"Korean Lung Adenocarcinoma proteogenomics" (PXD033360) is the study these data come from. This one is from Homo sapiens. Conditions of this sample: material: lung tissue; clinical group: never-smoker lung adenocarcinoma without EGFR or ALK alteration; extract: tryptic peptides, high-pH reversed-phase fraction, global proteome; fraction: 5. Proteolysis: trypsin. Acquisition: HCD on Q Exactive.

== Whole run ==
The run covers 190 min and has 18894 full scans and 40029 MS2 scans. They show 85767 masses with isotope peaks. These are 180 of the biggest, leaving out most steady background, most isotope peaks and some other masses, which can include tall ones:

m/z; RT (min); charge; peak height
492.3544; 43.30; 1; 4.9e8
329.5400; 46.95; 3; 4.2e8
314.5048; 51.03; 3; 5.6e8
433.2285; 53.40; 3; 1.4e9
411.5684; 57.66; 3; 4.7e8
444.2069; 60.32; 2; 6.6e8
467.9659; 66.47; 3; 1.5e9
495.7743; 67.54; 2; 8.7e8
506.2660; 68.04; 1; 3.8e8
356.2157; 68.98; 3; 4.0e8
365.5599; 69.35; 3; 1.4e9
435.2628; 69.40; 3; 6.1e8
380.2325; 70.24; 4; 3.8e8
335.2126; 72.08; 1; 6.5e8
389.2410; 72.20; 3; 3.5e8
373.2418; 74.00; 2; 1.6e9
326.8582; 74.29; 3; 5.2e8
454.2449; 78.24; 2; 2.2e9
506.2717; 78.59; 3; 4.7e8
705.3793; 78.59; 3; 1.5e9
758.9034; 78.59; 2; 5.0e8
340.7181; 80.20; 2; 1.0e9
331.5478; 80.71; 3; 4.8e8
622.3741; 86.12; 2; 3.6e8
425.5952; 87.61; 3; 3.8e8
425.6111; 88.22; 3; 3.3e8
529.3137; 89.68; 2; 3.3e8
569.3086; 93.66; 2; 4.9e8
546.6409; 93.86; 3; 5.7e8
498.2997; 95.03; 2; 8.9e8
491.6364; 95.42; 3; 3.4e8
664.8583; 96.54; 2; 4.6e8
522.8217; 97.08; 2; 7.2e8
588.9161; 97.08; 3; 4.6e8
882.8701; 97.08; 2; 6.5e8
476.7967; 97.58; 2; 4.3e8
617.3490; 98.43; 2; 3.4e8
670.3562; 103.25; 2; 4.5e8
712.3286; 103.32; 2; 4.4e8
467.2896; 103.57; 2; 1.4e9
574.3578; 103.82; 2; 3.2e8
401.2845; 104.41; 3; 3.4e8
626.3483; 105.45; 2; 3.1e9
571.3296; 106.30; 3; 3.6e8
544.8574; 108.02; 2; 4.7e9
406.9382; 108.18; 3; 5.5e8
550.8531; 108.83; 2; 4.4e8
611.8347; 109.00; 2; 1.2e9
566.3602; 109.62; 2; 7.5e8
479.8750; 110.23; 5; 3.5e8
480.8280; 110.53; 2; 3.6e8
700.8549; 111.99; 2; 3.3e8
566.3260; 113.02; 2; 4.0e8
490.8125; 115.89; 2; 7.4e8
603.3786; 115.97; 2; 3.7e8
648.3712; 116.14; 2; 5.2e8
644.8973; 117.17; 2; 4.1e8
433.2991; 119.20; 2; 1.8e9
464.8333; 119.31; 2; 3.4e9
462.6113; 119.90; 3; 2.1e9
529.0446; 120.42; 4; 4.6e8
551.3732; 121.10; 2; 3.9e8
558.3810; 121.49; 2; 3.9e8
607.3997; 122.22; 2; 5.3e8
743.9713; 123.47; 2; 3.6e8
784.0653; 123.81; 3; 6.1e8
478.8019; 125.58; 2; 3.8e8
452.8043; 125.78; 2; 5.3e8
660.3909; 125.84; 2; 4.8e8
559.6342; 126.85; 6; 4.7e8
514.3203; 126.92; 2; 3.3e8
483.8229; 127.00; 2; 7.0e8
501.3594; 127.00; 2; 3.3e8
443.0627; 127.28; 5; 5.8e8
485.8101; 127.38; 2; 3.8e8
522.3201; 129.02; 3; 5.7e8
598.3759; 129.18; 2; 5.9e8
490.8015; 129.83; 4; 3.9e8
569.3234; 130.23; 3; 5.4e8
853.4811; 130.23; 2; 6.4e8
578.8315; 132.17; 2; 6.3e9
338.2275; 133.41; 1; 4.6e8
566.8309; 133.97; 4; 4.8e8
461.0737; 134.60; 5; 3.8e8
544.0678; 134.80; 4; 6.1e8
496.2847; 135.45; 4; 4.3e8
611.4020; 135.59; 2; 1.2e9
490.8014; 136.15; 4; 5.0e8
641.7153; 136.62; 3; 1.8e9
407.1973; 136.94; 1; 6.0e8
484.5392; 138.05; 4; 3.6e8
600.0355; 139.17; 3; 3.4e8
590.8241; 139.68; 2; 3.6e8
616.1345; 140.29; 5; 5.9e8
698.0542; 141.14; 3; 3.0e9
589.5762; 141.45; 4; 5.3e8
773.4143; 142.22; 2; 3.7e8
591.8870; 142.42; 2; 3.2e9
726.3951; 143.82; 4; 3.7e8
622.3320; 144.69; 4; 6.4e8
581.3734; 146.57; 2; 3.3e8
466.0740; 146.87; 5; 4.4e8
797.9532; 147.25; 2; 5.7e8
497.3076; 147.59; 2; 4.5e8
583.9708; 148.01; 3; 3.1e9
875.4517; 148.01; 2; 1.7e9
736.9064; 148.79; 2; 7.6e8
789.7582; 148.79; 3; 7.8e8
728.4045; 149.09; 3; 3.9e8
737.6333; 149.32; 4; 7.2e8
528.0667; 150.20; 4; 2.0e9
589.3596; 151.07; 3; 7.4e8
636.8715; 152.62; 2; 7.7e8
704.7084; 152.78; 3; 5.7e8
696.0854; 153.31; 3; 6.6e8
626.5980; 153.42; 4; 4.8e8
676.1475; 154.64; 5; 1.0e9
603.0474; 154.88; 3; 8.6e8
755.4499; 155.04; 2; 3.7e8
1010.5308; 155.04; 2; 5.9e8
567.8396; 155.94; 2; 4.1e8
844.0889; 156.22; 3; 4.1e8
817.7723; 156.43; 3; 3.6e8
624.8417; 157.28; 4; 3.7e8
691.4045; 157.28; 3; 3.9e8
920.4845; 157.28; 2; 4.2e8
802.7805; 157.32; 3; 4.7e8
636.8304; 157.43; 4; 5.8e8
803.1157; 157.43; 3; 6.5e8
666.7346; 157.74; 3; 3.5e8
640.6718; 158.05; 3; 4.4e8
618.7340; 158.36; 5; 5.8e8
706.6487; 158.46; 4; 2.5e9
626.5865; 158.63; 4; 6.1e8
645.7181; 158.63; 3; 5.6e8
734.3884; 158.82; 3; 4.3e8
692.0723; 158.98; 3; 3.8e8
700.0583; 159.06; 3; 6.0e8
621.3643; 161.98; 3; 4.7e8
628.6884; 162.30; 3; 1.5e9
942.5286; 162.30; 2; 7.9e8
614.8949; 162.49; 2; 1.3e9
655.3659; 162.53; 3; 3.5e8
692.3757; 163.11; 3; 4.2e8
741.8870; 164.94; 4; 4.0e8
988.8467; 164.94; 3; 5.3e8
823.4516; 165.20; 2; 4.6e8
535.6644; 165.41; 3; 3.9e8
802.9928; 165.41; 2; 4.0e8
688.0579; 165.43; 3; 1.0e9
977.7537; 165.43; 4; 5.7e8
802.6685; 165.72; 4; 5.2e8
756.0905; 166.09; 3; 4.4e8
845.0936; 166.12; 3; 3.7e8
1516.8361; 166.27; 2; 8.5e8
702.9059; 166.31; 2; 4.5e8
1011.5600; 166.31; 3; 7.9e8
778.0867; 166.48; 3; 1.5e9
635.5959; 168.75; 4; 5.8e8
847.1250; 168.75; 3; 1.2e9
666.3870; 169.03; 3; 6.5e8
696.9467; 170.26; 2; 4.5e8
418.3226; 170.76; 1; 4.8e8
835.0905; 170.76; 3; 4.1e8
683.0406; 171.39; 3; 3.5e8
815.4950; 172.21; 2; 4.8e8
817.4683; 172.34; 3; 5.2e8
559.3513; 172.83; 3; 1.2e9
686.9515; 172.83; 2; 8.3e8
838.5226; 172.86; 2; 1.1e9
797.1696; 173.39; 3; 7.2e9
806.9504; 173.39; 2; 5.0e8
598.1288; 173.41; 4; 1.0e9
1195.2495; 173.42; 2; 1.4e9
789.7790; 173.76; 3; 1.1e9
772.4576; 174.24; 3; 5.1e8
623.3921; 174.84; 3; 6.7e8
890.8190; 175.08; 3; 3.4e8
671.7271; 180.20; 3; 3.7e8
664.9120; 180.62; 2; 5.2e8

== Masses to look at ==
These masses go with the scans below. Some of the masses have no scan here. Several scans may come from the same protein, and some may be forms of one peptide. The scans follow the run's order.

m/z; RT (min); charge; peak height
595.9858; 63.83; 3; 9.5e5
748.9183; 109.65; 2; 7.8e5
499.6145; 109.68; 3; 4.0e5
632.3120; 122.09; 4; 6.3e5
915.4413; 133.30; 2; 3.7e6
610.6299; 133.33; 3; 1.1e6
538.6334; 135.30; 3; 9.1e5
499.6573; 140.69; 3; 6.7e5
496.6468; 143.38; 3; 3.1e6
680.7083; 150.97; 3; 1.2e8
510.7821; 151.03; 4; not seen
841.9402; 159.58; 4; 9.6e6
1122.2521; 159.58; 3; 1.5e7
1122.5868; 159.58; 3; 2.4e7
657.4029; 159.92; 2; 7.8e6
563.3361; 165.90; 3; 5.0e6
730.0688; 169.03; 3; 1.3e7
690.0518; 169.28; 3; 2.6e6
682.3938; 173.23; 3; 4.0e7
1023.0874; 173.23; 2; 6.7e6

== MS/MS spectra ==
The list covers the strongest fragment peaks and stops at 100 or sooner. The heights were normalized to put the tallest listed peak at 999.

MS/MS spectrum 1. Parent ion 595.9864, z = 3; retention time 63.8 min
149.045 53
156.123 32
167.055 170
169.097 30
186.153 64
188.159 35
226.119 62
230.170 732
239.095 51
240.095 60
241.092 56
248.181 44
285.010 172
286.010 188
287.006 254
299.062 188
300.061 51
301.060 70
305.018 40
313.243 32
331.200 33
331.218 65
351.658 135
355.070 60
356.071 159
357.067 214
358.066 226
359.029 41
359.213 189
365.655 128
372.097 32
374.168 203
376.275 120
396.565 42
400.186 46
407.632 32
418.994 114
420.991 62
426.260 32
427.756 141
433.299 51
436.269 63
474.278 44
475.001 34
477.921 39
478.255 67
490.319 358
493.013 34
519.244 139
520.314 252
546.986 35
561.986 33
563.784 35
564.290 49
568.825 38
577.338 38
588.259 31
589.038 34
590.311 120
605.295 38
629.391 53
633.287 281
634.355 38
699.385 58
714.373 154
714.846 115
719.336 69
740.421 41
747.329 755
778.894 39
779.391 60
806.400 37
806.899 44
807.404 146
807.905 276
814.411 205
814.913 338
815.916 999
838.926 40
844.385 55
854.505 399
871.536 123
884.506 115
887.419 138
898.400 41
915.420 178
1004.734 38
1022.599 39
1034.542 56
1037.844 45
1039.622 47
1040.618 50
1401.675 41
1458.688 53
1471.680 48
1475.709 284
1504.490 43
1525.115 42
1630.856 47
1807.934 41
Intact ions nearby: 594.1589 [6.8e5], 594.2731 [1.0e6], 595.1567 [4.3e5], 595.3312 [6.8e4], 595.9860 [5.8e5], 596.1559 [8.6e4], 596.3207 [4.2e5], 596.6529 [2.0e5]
Identified fragments: {"376.275": "y1+", "433.299": "y2+", "490.319": "y3+", "871.536": "y6+", "436.269": "y6++", "1039.622": "y8+", "520.314": "y8++", "577.338": "y9++", "634.355": "y10++", "714.373": "y11++", "359.213": "b1+", "519.244": "b2+", "633.287": "b3+", "747.329": "b4+", "844.385": "b5+", "915.420": "b6+", "629.391": "y4-NH3+", "854.505": "y6-NH3+", "427.756": "y6-NH3++", "1022.599": "y8-NH3+", "568.825": "y9-NH3++", "898.400": "b6-NH3+", "331.218": "a1+", "605.295": "a3+", "719.336": "a4+", "887.419": "a6+", "590.311": "precursor-NH3+++", "230.170": "cleaved tag", "1040.618": "y8+ M+1"}
Shortlist:
1) [TMT6plex]-EC[Carbamidomethyl]NNPAPQRGGK[TMT6plex] (99%)
Source protein: Complement component C6 (C6, P13671)

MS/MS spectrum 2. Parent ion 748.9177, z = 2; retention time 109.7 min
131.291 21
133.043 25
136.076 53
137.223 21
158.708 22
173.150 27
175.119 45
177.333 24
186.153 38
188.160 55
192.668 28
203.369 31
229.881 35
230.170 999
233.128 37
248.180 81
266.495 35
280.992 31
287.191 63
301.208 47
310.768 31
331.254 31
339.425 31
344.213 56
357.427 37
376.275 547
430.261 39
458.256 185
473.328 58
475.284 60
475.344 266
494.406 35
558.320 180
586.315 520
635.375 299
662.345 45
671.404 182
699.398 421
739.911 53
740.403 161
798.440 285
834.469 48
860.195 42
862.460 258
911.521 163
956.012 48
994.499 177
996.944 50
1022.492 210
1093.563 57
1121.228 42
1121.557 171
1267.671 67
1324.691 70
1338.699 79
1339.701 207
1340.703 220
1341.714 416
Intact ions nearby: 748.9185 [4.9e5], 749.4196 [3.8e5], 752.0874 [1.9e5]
Identified fragments: {"376.275": "y1+", "475.344": "y2+", "635.375": "y3+", "798.440": "y4+", "911.521": "y5+", "287.191": "b1+", "344.213": "b2+", "458.256": "b3+", "586.315": "b4+", "699.398": "b5+", "862.460": "b6+", "1022.492": "b7+", "1121.557": "b8+", "430.261": "a3+", "558.320": "a4+", "671.404": "a5+", "834.469": "a6+", "994.499": "a7+", "1093.563": "a8+", "739.911": "precursor-H2O++", "740.403": "precursor-NH3++", "133.043": "imm. C(cam)", "136.076": "imm. Y", "230.170": "cleaved tag"}
Shortlist:
1) [TMT6plex]-GGNQLYC[Carbamidomethyl]VK[TMT6plex] (99%)
Source protein: Complement component C6 (C6, P13671)

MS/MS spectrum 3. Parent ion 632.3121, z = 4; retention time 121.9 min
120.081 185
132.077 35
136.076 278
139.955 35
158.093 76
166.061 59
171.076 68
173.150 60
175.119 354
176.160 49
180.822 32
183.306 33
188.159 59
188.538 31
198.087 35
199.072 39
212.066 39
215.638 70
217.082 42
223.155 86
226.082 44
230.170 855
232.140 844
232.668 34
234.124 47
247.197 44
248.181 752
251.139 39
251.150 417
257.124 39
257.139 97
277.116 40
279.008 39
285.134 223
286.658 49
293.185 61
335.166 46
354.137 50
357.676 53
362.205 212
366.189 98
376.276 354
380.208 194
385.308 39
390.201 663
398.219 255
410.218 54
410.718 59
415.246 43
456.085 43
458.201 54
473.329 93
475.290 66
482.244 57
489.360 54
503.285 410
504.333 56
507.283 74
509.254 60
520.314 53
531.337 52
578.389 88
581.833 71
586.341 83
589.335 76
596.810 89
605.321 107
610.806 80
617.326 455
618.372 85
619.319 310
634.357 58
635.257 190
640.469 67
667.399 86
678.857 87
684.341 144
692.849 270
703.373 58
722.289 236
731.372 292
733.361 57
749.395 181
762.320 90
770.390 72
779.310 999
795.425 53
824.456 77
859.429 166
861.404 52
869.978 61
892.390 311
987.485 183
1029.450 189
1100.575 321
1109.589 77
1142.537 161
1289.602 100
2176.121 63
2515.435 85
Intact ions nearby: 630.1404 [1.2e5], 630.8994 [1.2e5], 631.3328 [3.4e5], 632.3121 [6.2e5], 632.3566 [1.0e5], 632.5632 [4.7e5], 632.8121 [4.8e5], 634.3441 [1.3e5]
Identified fragments: {"175.119": "y1+", "232.140": "y2+", "635.257": "y5+", "722.289": "y6+", "779.310": "y7+", "892.390": "y8+", "1029.450": "y9+", "1142.537": "y10+", "1289.602": "y11+", "390.201": "b1+", "503.285": "b2+", "617.326": "b3+", "731.372": "b4+", "859.429": "b5+", "987.485": "b6+", "1100.575": "b7+", "619.319": "b8++", "692.849": "b9++", "749.395": "b10++", "158.093": "y1-NH3+", "458.201": "y4-NH3+", "610.806": "b8-NH3++", "684.341": "b9-NH3++", "362.205": "a1+", "475.290": "a2+", "589.335": "a3+", "703.373": "a4+", "223.155": "int(LH-CO)", "251.150": "int(LH)", "257.124": "int(QQ)", "257.139": "int(HF-CO)", "285.134": "int(HF)", "398.219": "int(LHF)", "120.081": "imm. F", "230.170": "cleaved tag"}
Shortlist:
1) [TMT6plex]-C[Carbamidomethyl]LNNQQLHFLHIGSC[Carbamidomethyl]QDGR (99%)
Source protein: Complement component C6 (C6, P13671)

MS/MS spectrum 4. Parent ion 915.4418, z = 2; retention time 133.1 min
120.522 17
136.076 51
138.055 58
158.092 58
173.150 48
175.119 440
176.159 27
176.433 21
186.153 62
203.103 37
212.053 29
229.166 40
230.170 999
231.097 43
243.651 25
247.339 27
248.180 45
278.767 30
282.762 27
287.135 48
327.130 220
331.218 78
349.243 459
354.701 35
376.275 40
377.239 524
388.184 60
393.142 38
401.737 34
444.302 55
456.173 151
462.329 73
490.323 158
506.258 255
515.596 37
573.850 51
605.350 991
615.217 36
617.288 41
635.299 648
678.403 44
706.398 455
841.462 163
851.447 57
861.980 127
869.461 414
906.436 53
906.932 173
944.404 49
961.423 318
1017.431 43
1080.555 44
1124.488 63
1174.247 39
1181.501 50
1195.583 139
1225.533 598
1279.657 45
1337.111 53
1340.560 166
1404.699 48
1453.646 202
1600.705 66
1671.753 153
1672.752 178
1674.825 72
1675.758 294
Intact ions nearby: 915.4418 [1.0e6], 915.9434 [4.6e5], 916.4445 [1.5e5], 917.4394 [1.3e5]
Identified fragments: {"175.119": "y1+", "506.258": "y4+", "635.299": "y5+", "961.423": "y8+", "1124.488": "y9+", "1225.533": "y10+", "1340.560": "y11+", "1453.646": "y12+", "377.239": "b1+", "490.323": "b2+", "605.350": "b3+", "706.398": "b4+", "869.461": "b5+", "1080.555": "b7+", "1195.583": "b8+", "158.092": "y1-NH3+", "287.135": "y2-NH3+", "388.184": "y3-NH3+", "617.288": "y5-H2O+", "944.404": "y8-NH3+", "851.447": "b5-H2O+", "349.243": "a1+", "462.329": "a2+", "678.403": "a4+", "841.462": "a5+", "906.436": "precursor-H2O++", "906.932": "precursor-NH3++", "203.103": "int(TT)", "231.097": "int(ET)", "327.130": "int(PND)", "456.173": "int(PNDE)", "136.076": "imm. Y", "230.170": "cleaved tag"}
Shortlist:
1) [TMT6plex]-FLDTYPNDETTER (99%)
Source protein: Vesicular integral-membrane protein VIP36 (LMAN2, Q12907)

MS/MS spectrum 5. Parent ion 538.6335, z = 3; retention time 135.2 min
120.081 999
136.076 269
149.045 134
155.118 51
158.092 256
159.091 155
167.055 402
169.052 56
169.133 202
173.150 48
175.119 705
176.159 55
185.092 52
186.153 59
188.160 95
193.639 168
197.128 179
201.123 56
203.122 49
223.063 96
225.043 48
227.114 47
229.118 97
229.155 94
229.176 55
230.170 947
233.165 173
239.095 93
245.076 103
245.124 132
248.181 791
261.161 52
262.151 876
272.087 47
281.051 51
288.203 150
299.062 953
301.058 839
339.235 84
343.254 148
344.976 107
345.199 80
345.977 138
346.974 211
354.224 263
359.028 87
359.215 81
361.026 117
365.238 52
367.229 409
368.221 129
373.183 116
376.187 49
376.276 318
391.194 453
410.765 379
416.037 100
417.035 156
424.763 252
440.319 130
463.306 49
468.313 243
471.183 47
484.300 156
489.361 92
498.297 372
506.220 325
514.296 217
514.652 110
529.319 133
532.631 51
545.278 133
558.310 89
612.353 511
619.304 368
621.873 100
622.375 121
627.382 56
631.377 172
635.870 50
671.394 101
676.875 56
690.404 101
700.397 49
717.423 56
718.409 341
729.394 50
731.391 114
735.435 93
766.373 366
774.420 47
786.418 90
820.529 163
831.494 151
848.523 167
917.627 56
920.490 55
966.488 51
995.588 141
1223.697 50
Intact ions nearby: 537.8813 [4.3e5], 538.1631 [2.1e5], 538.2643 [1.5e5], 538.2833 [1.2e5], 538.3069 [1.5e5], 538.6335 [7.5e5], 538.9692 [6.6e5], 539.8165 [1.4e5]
Identified fragments: {"175.119": "y1+", "262.151": "y2+", "391.194": "y3+", "506.220": "y4+", "619.304": "y5+", "766.373": "y6+", "966.488": "y8+", "193.639": "b1++", "735.435": "b4+", "368.221": "b4++", "848.523": "b5+", "424.763": "b5++", "995.588": "b6+", "498.297": "b6++", "1223.697": "b8+", "612.353": "b8++", "676.875": "b9++", "158.092": "y1-NH3+", "245.124": "y2-NH3+", "373.183": "y3-H2O+", "468.313": "b2-NH3+", "631.377": "b3-NH3+", "717.423": "b4-H2O+", "718.409": "b4-NH3+", "359.215": "b4-H2O++", "831.494": "b5-NH3+", "820.529": "a5+", "532.631": "precursor-H2O+++", "201.123": "int(SL)", "229.118": "int(LD)", "233.165": "int(LF-CO)", "245.076": "int(DE)", "261.161": "int(LF)", "376.187": "int(FLD)", "120.081": "imm. F", "136.076": "imm. Y", "230.170": "cleaved tag"}
Shortlist:
1) [TMT6plex]-RVYSLFLDESR (99%)
Source protein: RuvB-like 2 (RUVBL2, Q9Y230)

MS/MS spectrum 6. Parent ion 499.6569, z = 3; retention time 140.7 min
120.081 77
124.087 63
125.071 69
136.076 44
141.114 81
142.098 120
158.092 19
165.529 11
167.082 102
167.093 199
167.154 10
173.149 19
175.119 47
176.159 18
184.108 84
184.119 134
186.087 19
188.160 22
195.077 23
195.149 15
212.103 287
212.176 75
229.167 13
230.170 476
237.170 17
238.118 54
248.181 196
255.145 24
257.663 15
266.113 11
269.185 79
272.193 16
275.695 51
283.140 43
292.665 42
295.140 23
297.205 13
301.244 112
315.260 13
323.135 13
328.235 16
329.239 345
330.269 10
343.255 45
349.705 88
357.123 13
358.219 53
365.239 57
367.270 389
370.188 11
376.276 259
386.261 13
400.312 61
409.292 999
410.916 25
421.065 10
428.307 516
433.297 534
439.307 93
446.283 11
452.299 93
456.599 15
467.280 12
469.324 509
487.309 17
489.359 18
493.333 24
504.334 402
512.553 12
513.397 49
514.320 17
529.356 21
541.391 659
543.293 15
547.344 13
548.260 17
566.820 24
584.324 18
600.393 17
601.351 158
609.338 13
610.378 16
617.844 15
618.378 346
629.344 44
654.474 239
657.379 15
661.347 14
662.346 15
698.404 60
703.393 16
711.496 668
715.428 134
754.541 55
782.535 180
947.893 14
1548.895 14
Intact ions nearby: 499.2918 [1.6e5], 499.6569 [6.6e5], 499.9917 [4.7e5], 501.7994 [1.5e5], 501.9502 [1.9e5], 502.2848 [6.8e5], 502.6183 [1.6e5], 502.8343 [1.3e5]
Identified fragments: {"376.276": "y1+", "433.297": "y2+", "504.334": "y3+", "618.378": "y4+", "715.428": "y5+", "358.219": "y5++", "329.239": "b1+", "428.307": "b2+", "541.391": "b3+", "654.474": "b4+", "711.496": "b5+", "782.535": "b6+", "487.309": "y3-NH3+", "601.351": "y4-NH3+", "698.404": "y5-NH3+", "349.705": "y5-NH3++", "301.244": "a1+", "400.312": "a2+", "513.397": "a3+", "754.541": "a6+", "158.092": "int(NA-CO)", "184.108": "int(PN-CO)", "186.087": "int(NA)", "212.103": "int(PN)", "283.140": "int(APN)", "230.170": "cleaved tag"}
Shortlist:
1) [TMT6plex]-VVLLGAPNAGK[TMT6plex] (99%)
Source protein: GTPase Era, mitochondrial (ERAL1, O75616)

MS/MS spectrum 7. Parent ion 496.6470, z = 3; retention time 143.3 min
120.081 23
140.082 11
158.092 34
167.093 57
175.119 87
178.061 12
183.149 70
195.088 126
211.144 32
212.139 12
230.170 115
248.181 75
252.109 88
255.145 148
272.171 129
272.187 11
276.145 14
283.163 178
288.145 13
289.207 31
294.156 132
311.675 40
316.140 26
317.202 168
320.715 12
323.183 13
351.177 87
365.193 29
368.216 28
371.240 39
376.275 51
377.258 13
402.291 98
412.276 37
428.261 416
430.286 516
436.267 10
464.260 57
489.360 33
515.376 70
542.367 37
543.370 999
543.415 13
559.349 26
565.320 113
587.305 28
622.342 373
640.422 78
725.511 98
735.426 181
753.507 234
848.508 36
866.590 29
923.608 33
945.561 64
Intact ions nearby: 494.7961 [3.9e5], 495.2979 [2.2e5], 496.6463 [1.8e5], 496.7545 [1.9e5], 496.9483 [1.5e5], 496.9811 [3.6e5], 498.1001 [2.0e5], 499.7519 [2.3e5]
Identified fragments: {"175.119": "y1+", "272.171": "y2+", "371.240": "y3+", "428.261": "y4+", "565.320": "y5+", "283.163": "y5++", "622.342": "y6+", "311.675": "y6++", "735.426": "y7+", "368.216": "y7++", "848.508": "y8+", "945.561": "y9+", "317.202": "b1+", "430.286": "b2+", "543.370": "b3+", "640.422": "b4+", "753.507": "b5+", "866.590": "b6+", "923.608": "b7+", "559.349": "b9++", "158.092": "y1-NH3+", "255.145": "y2-NH3+", "412.276": "b2-H2O+", "289.207": "a1+", "402.291": "a2+", "515.376": "a3+", "725.511": "a5+", "167.093": "int(GH-CO)", "183.149": "int(LP-CO)", "195.088": "int(GH)", "211.144": "int(LP)", "252.109": "int(GHG)", "294.156": "int(HGV)", "351.177": "int(GHGV)", "365.193": "int(LGHG)", "230.170": "cleaved tag"}
Shortlist:
1) [TMT6plex]-SILPLLGHGVPR (99%)
Source protein: WW domain-binding protein 11 (WBP11, Q9Y2W2)

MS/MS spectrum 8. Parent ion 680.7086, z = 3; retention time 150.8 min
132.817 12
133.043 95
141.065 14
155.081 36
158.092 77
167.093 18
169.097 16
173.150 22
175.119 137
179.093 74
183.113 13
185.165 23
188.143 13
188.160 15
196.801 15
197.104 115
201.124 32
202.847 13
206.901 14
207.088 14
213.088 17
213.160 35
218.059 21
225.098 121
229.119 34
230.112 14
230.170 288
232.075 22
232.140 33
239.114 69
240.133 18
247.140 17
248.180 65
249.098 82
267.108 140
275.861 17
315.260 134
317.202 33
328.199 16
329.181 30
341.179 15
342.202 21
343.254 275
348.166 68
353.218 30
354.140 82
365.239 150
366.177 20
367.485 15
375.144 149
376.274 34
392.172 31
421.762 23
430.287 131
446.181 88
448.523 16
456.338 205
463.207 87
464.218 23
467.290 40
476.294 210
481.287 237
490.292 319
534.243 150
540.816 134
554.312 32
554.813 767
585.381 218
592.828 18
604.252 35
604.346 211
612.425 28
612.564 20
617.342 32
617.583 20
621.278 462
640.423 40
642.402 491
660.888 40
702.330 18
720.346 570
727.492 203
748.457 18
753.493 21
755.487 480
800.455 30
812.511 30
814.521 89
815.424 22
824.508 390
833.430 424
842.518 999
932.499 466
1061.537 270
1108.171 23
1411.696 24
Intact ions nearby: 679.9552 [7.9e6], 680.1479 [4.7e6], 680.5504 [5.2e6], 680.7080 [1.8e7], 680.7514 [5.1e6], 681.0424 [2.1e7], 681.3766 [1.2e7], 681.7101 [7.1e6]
Identified fragments: {"175.119": "y1+", "232.140": "y2+", "392.172": "y3+", "463.207": "y4+", "534.243": "y5+", "621.278": "y6+", "720.346": "y7+", "833.430": "y8+", "932.499": "y9+", "1061.537": "y10+", "343.254": "b1+", "456.338": "b2+", "585.381": "b3+", "642.402": "b4+", "755.487": "b5+", "842.518": "b6+", "490.292": "b7++", "554.813": "b8++", "604.346": "b9++", "660.888": "b10++", "158.092": "y1-NH3+", "375.144": "y3-NH3+", "446.181": "y4-NH3+", "604.252": "y6-NH3+", "702.330": "y7-H2O+", "815.424": "y8-H2O+", "824.508": "b6-H2O+", "481.287": "b7-H2O++", "315.260": "a1+", "727.492": "a5+", "814.521": "a6+", "183.113": "int(LS-H2O)", "185.165": "int(VI-CO)", "197.104": "int(SH-CO)", "201.124": "int(LS)", "207.088": "int(SH-H2O)", "213.160": "int(VI)", "218.059": "int(C[Carbamidomethyl]G)", "225.098": "int(SH)", "229.119": "int(EV)", "230.112": "int(SAA)", "232.075": "int(AC[Carbamidomethyl])", "239.114": "int(HE-CO)", "249.098": "int(HE-H2O)", "267.108": "int(HE)", "329.181": "int(VSAA)", "342.202": "int(EVI)", "348.166": "int(HEV-H2O)", "354.140": "int(SHE)", "366.177": "int(HEV)", "133.043": "imm. C(cam)", "230.170": "cleaved tag"}
Shortlist:
1) [TMT6plex]-LIEGLSHEVIVSAAC[Carbamidomethyl]GR (99%)
Source protein: Protein RCC2 (RCC2, Q9P258)

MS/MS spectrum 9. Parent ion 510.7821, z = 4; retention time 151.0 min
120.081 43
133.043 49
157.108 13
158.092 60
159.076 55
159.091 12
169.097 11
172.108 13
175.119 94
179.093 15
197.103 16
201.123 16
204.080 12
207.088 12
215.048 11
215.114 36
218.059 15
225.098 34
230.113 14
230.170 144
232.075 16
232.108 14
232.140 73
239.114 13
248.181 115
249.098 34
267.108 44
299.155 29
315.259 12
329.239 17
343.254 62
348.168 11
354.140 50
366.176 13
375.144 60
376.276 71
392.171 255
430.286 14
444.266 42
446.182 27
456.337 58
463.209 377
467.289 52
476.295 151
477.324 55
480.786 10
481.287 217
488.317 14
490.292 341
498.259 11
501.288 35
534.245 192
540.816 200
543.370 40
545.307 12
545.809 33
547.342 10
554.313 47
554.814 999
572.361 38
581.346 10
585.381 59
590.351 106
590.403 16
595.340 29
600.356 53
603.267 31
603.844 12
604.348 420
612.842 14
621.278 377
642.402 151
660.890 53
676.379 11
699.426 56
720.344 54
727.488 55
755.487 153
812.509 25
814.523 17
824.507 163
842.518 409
The same neutral mass as scan 8, at another charge and at about the same time. Recurring here: scan 8's b10++, y1+, y2+, y3+, y4+, y5+, y6+ and y7+.
Identified fragments: {"175.119": "y1+", "232.140": "y2+", "392.171": "y3+", "463.209": "y4+", "232.108": "y4++", "534.245": "y5+", "621.278": "y6+", "720.344": "y7+", "343.254": "b1+", "456.337": "b2+", "585.381": "b3+", "642.402": "b4+", "755.487": "b5+", "842.518": "b6+", "490.292": "b7++", "554.814": "b8++", "604.348": "b9++", "660.890": "b10++", "157.108": "y1-H2O+", "158.092": "y1-NH3+", "215.114": "y2-NH3+", "375.144": "y3-NH3+", "446.182": "y4-NH3+", "603.267": "y6-H2O+", "824.507": "b6-H2O+", "481.287": "b7-H2O++", "545.809": "b8-H2O++", "595.340": "b9-H2O++", "315.259": "a1+", "727.488": "a5+", "814.523": "a6+", "159.076": "int(SA)", "197.103": "int(SH-CO)", "201.123": "int(LS)", "204.080": "int(AC[Carbamidomethyl]-CO)", "207.088": "int(SH-H2O)", "218.059": "int(C[Carbamidomethyl]G)", "225.098": "int(SH)", "230.113": "int(SAA)", "232.075": "int(AC[Carbamidomethyl])", "239.114": "int(HE-CO)", "249.098": "int(HE-H2O)", "267.108": "int(HE)", "348.168": "int(HEV-H2O)", "354.140": "int(SHE)", "366.176": "int(HEV)", "133.043": "imm. C(cam)", "230.170": "cleaved tag"}
Shortlist:
1) [TMT6plex]-LIEGLSHEVIVSAAC[Carbamidomethyl]GR (99%)
Source protein: Protein RCC2 (RCC2, Q9P258)

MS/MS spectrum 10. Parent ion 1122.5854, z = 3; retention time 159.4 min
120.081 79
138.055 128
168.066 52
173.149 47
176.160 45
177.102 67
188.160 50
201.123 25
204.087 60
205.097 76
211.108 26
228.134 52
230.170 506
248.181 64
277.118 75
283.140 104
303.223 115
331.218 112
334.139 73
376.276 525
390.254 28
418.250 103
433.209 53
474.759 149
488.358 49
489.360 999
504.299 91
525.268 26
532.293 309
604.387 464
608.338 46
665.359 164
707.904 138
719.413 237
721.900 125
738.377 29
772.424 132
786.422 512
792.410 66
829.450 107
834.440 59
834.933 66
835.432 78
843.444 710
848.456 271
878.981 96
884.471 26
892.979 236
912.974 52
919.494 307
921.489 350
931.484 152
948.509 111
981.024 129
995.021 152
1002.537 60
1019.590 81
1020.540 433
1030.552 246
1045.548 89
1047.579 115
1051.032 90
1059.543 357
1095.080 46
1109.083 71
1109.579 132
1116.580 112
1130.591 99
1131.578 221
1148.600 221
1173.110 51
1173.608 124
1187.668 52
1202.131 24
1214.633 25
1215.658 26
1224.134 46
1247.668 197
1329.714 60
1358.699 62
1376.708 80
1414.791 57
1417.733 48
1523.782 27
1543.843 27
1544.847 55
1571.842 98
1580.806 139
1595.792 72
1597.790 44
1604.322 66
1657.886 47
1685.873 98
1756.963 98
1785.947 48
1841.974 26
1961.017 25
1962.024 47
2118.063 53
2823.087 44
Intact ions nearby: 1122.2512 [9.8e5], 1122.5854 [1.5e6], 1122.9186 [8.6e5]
Identified fragments: {"376.276": "y1+", "489.360": "y2+", "604.387": "y3+", "719.413": "y4+", "848.456": "y5+", "919.494": "y6+", "1020.540": "y7+", "1148.600": "y8+", "1247.668": "y9+", "1376.708": "y10+", "1523.782": "y11+", "1580.806": "y12+", "331.218": "b1+", "418.250": "b2+", "532.293": "b3+", "792.410": "b5+", "948.509": "b6+", "474.759": "b6++", "1047.579": "b7+", "1215.658": "b9+", "608.338": "b9++", "1329.714": "b10+", "665.359": "b10++", "721.900": "b11++", "1571.842": "b12+", "786.422": "b12++", "1685.873": "b13+", "843.444": "b13++", "892.979": "b14++", "1841.974": "b15+", "921.489": "b15++", "995.021": "b16++", "1059.543": "b17++", "1109.083": "b18++", "1173.110": "b19++", "1002.537": "y7-H2O+", "1130.591": "y8-H2O+", "1131.578": "y8-NH3+", "1358.699": "y10-H2O+", "931.484": "b6-NH3+", "1030.552": "b7-NH3+", "834.440": "b13-H2O++", "834.933": "b13-NH3++", "884.471": "b14-NH3++", "912.974": "b15-NH3++", "1051.032": "b17-NH3++", "1214.633": "b20-H2O++", "303.223": "a1+", "390.254": "a2+", "504.299": "a3+", "1019.590": "a7+", "1187.668": "a9+", "1543.843": "a12+", "1657.886": "a13+", "1116.580": "precursor-NH3+++", "177.102": "int(GF-CO)", "205.097": "int(GF)", "228.134": "int(NL)", "277.118": "int(FE)", "283.140": "int(PAN)", "334.139": "int(GFE)", "433.209": "int(VGFE)", "525.268": "int(PANLE)", "120.081": "imm. F", "230.170": "cleaved tag", "835.432": "b13-NH3++ M+1", "1109.579": "b18++ M+1", "1173.608": "b19++ M+1", "1544.847": "a12+ M+1"}
Shortlist:
1) [TMT6plex]-TSNPYRVPANLENVGFEVQTAEDDLK[TMT6plex] isolated at M+1 (99%)
Source protein: Complement component C6 (C6, P13671)

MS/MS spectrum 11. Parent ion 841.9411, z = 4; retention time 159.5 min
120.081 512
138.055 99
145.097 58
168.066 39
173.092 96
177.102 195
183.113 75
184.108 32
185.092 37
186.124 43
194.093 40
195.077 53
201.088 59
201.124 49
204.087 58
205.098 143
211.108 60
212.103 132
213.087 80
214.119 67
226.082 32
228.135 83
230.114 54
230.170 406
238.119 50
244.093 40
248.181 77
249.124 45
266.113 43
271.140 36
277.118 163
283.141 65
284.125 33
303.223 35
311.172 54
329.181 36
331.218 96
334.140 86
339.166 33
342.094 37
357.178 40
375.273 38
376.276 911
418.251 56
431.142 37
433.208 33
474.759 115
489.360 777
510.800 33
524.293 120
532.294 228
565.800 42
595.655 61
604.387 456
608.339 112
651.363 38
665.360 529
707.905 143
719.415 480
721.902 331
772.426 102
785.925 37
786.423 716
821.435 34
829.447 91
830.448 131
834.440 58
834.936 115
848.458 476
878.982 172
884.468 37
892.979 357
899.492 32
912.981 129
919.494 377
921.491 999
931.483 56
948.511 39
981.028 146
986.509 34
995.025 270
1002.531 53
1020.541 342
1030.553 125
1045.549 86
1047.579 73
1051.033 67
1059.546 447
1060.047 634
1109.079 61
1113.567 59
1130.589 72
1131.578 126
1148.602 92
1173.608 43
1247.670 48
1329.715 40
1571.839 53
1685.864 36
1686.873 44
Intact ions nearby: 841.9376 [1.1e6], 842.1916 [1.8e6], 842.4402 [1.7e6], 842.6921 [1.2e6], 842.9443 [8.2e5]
Identified fragments: {"376.276": "y1+", "489.360": "y2+", "604.387": "y3+", "719.415": "y4+", "848.458": "y5+", "919.494": "y6+", "1020.541": "y7+", "1148.602": "y8+", "1247.670": "y9+", "331.218": "b1+", "418.251": "b2+", "532.294": "b3+", "948.511": "b6+", "474.759": "b6++", "1047.579": "b7+", "524.293": "b7++", "608.339": "b9++", "1329.715": "b10+", "665.360": "b10++", "721.902": "b11++", "1571.839": "b12+", "786.423": "b12++", "892.979": "b14++", "921.491": "b15++", "995.025": "b16++", "1059.546": "b17++", "1109.079": "b18++", "830.448": "y5-H2O+", "1002.531": "y7-H2O+", "1130.589": "y8-H2O+", "1131.578": "y8-NH3+", "565.800": "y8-H2O++", "931.483": "b6-NH3+", "1030.553": "b7-NH3+", "834.440": "b13-H2O++", "834.936": "b13-NH3++", "884.468": "b14-NH3++", "912.981": "b15-NH3++", "986.509": "b16-NH3++", "1051.033": "b17-NH3++", "303.223": "a1+", "145.097": "int(TA-CO)", "173.092": "int(TA)", "177.102": "int(GF-CO)", "184.108": "int(NP-CO)", "186.124": "int(NV-CO)", "201.088": "int(AE)", "205.098": "int(GF)", "212.103": "int(NP)", "214.119": "int(NV)", "226.082": "int(EN-H2O)", "228.135": "int(NL)", "230.114": "int(QT)", "244.093": "int(EN)", "249.124": "int(FE-CO)", "271.140": "int(NVG)", "277.118": "int(FE)", "283.141": "int(PAN)", "311.172": "int(VQT-H2O)", "329.181": "int(VQT)", "334.140": "int(GFE)", "339.166": "int(NLE-H2O)", "357.178": "int(NLE)", "431.142": "int(AEDD)", "433.208": "int(VGFE)", "120.081": "imm. F", "230.170": "cleaved tag", "1060.047": "b17++ M+1"}
Shortlist:
1) [TMT6plex]-TSNPYRVPANLENVGFEVQTAEDDLK[TMT6plex] (99%)
Source protein: Complement component C6 (C6, P13671)

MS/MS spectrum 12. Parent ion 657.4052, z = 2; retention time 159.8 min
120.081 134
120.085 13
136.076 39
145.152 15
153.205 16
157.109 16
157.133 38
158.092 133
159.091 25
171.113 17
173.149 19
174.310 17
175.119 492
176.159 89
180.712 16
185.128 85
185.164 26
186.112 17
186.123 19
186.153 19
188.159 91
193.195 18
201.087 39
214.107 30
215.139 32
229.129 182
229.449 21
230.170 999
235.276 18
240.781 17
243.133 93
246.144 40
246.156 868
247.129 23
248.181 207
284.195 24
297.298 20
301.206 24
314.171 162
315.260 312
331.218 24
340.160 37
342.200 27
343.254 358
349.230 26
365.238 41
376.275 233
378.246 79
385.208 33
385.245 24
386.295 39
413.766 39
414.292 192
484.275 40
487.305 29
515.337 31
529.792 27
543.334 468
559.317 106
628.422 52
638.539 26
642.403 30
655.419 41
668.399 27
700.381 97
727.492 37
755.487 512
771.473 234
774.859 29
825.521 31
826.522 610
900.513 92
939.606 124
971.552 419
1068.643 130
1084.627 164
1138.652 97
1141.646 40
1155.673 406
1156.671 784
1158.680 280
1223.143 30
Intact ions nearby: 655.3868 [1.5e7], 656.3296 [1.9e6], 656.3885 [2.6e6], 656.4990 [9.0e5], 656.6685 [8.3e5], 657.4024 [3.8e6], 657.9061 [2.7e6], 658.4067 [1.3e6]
Identified fragments: {"175.119": "y1+", "246.156": "y2+", "559.317": "y5+", "771.473": "y7+", "900.513": "y8+", "971.552": "y9+", "343.254": "b1+", "414.292": "b2+", "543.334": "b3+", "755.487": "b5+", "826.522": "b6+", "939.606": "b7+", "1068.643": "b8+", "157.109": "y1-H2O+", "158.092": "y1-NH3+", "229.129": "y2-NH3+", "315.260": "a1+", "386.295": "a2+", "515.337": "a3+", "727.492": "a5+", "157.133": "int(AL-CO)", "171.113": "int(VA)", "185.128": "int(AL)", "201.087": "int(AE)", "215.139": "int(EL-CO)", "243.133": "int(EL)", "284.195": "int(LVA)", "314.171": "int(AEL)", "342.200": "int(ELV)", "385.208": "int(ALEA)", "230.170": "cleaved tag"}
Shortlist:
1) [TMT6plex]-LAELVALEAR (99%)
Source protein: Acetylgalactosaminyl-O-glycosyl-glycoprotein beta-1,3-N-acetylglucosaminyltransferase (B3GNT6, Q6ZMB0)

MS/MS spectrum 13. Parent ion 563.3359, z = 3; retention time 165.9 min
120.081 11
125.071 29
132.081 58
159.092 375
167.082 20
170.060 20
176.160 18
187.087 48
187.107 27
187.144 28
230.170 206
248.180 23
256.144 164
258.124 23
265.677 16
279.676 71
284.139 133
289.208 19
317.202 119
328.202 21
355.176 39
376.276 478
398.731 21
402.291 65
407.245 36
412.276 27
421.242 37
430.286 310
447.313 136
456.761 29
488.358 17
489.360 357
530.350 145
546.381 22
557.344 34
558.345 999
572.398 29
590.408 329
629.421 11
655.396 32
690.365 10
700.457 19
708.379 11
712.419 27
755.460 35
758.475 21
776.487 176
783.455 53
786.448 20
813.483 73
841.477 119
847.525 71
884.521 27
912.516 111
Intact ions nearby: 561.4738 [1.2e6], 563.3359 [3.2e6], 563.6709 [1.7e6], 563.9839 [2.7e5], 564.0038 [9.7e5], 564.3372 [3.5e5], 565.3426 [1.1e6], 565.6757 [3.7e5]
Identified fragments: {"376.276": "y1+", "489.360": "y2+", "590.408": "y3+", "776.487": "y4+", "847.525": "y5+", "317.202": "b1+", "430.286": "b2+", "558.345": "b3+", "655.396": "b4+", "841.477": "b5+", "912.516": "b6+", "572.398": "y3-H2O+", "758.475": "y4-H2O+", "412.276": "b2-H2O+", "289.208": "a1+", "402.291": "a2+", "530.350": "a3+", "813.483": "a5+", "884.521": "a6+", "256.144": "int(PW-CO)", "258.124": "int(WA)", "284.139": "int(PW)", "355.176": "int(PWA)", "159.092": "imm. W", "230.170": "cleaved tag"}
Shortlist:
1) [TMT6plex]-SLQPWAWTLK[TMT6plex] (99%)
Source protein: Isoform 2 of Voltage-gated chloride channel TMC4 (TMC4, Q7Z404-1) (or a close relative)

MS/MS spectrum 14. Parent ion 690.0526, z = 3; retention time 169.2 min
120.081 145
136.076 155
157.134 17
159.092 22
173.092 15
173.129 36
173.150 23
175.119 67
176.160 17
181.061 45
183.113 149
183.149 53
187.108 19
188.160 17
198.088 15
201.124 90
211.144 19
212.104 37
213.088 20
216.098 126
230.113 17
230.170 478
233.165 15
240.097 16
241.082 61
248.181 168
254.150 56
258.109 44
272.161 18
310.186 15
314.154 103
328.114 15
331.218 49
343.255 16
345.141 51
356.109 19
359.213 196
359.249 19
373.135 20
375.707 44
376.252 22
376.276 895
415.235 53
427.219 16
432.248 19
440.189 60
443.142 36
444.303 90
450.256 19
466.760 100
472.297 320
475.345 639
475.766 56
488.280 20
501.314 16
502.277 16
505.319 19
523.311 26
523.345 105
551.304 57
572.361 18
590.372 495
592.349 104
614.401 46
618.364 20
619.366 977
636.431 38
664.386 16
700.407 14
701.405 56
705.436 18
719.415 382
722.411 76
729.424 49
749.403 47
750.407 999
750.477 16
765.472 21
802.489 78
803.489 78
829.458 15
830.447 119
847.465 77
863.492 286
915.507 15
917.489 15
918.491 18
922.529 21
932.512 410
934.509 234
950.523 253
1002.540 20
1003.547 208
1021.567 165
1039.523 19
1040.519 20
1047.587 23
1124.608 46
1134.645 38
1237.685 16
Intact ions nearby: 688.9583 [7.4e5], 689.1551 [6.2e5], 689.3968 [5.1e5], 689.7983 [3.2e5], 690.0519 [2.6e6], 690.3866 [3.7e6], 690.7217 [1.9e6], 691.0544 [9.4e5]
Identified fragments: {"376.276": "y1+", "475.345": "y2+", "590.372": "y3+", "719.415": "y4+", "934.509": "y6+", "1047.587": "y7+", "359.213": "b1+", "472.297": "b2+", "619.366": "b3+", "750.407": "b4+", "863.492": "b5+", "950.523": "b6+", "1021.567": "b7+", "1134.645": "b8+", "359.249": "y1-NH3+", "572.361": "y3-H2O+", "701.405": "y4-H2O+", "829.458": "y5-H2O+", "830.447": "y5-NH3+", "415.235": "y5-H2O++", "551.304": "y8-NH3++", "932.512": "b6-H2O+", "1003.547": "b7-H2O+", "331.218": "a1+", "444.303": "a2+", "722.411": "a4+", "922.529": "a6+", "173.129": "int(LS-CO)", "183.113": "int(LS-H2O)", "198.088": "int(SQ-H2O)", "201.124": "int(LS)", "216.098": "int(SQ)", "230.113": "int(QE-CO)", "240.097": "int(QE-H2O)", "254.150": "int(LSA-H2O)", "258.109": "int(QE)", "272.161": "int(LSA)", "345.141": "int(SQE)", "373.135": "int(QED)", "120.081": "imm. F", "230.170": "cleaved tag"}
Shortlist:
1) [TMT6plex]-EIFMLSALSQEDVK[TMT6plex] (99%)
Source protein: GTPase Era, mitochondrial (ERAL1, O75616)

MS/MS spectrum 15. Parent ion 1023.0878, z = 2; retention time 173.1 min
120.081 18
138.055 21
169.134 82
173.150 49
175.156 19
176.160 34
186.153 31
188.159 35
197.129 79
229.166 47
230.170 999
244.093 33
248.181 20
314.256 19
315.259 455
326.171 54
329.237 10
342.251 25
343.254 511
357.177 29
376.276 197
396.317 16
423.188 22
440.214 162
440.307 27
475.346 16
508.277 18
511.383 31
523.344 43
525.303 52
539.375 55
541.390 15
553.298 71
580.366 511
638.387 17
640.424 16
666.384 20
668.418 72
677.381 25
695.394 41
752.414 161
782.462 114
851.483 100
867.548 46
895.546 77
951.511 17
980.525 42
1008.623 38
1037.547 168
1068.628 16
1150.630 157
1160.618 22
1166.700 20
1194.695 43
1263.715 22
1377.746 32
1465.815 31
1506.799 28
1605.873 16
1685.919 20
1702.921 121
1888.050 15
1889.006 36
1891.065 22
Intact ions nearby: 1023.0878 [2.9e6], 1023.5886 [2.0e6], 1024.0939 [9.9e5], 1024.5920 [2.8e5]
Identified fragments: {"376.276": "y1+", "523.344": "y2+", "580.366": "y3+", "695.394": "y4+", "752.414": "y5+", "851.483": "y6+", "980.525": "y7+", "1037.547": "y8+", "1150.630": "y9+", "1263.715": "y10+", "1377.746": "y11+", "1506.799": "y12+", "1605.873": "y13+", "1702.921": "y14+", "343.254": "b1+", "440.307": "b2+", "539.375": "b3+", "668.418": "b4+", "782.462": "b5+", "895.546": "b6+", "1008.623": "b7+", "1194.695": "b9+", "1465.815": "b12+", "677.381": "y4-H2O+", "315.259": "a1+", "511.383": "a3+", "640.424": "a4+", "867.548": "a6+", "1166.700": "a9+", "169.134": "int(PV-CO)", "197.129": "int(PV)", "244.093": "int(EN)", "326.171": "int(PVE)", "357.177": "int(ENI)", "440.214": "int(PVEN)", "553.298": "int(PVENI)", "666.384": "int(PVENIL)", "120.081": "imm. F", "230.170": "cleaved tag"}
Shortlist:
1) [TMT6plex]-IPVENILGEVGDGFK[TMT6plex] (99%)
Source protein: Complex I assembly factor ACAD9, mitochondrial (ACAD9, Q9H845)

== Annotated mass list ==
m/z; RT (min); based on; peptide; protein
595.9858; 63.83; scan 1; [TMT6plex]-EC[Carbamidomethyl]NNPAPQRGGK[TMT6plex]; C6
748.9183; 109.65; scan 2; [TMT6plex]-GGNQLYC[Carbamidomethyl]VK[TMT6plex]; C6
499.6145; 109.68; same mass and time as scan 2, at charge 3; [TMT6plex]-GGNQLYC[Carbamidomethyl]VK[TMT6plex]; C6
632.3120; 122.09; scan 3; [TMT6plex]-C[Carbamidomethyl]LNNQQLHFLHIGSC[Carbamidomethyl]QDGR; C6
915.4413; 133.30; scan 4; [TMT6plex]-FLDTYPNDETTER; LMAN2
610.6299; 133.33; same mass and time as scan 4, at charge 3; [TMT6plex]-FLDTYPNDETTER; LMAN2
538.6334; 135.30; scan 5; [TMT6plex]-RVYSLFLDESR; RUVBL2
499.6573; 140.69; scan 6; [TMT6plex]-VVLLGAPNAGK[TMT6plex]; ERAL1
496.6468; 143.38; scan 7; [TMT6plex]-SILPLLGHGVPR; WBP11
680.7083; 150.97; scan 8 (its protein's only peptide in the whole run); [TMT6plex]-LIEGLSHEVIVSAAC[Carbamidomethyl]GR; RCC2 (rests on one peptide)
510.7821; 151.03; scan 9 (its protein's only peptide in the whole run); [TMT6plex]-LIEGLSHEVIVSAAC[Carbamidomethyl]GR; RCC2 (rests on one peptide)
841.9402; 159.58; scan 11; [TMT6plex]-TSNPYRVPANLENVGFEVQTAEDDLK[TMT6plex]; C6
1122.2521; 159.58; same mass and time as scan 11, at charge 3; [TMT6plex]-TSNPYRVPANLENVGFEVQTAEDDLK[TMT6plex]; C6
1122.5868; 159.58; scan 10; [TMT6plex]-TSNPYRVPANLENVGFEVQTAEDDLK[TMT6plex] isolated at M+1; C6
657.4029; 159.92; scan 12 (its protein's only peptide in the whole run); [TMT6plex]-LAELVALEAR; B3GNT6 (rests on one peptide)
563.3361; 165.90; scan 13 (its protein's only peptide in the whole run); [TMT6plex]-SLQPWAWTLK[TMT6plex]; TMC4 (or a close relative) (rests on one peptide)
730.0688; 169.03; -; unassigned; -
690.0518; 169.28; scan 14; [TMT6plex]-EIFMLSALSQEDVK[TMT6plex]; ERAL1
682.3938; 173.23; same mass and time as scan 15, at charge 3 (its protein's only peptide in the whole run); [TMT6plex]-IPVENILGEVGDGFK[TMT6plex]; ACAD9 (rests on one peptide)
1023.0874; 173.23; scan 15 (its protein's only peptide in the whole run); [TMT6plex]-IPVENILGEVGDGFK[TMT6plex]; ACAD9 (rests on one peptide)

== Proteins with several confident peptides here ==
- Scans 1, 2, 3, 10 and 11: 4 peptides of Complement component C6 (C6, P13671). These scans cover residues 226-251, 588-599, 823-841 and 891-899 of its 934 residues.
- Scans 6 and 14: 2 peptides of GTPase Era, mitochondrial (ERAL1, O75616). These scans cover residues 116-126 and 304-317 of its 437 residues.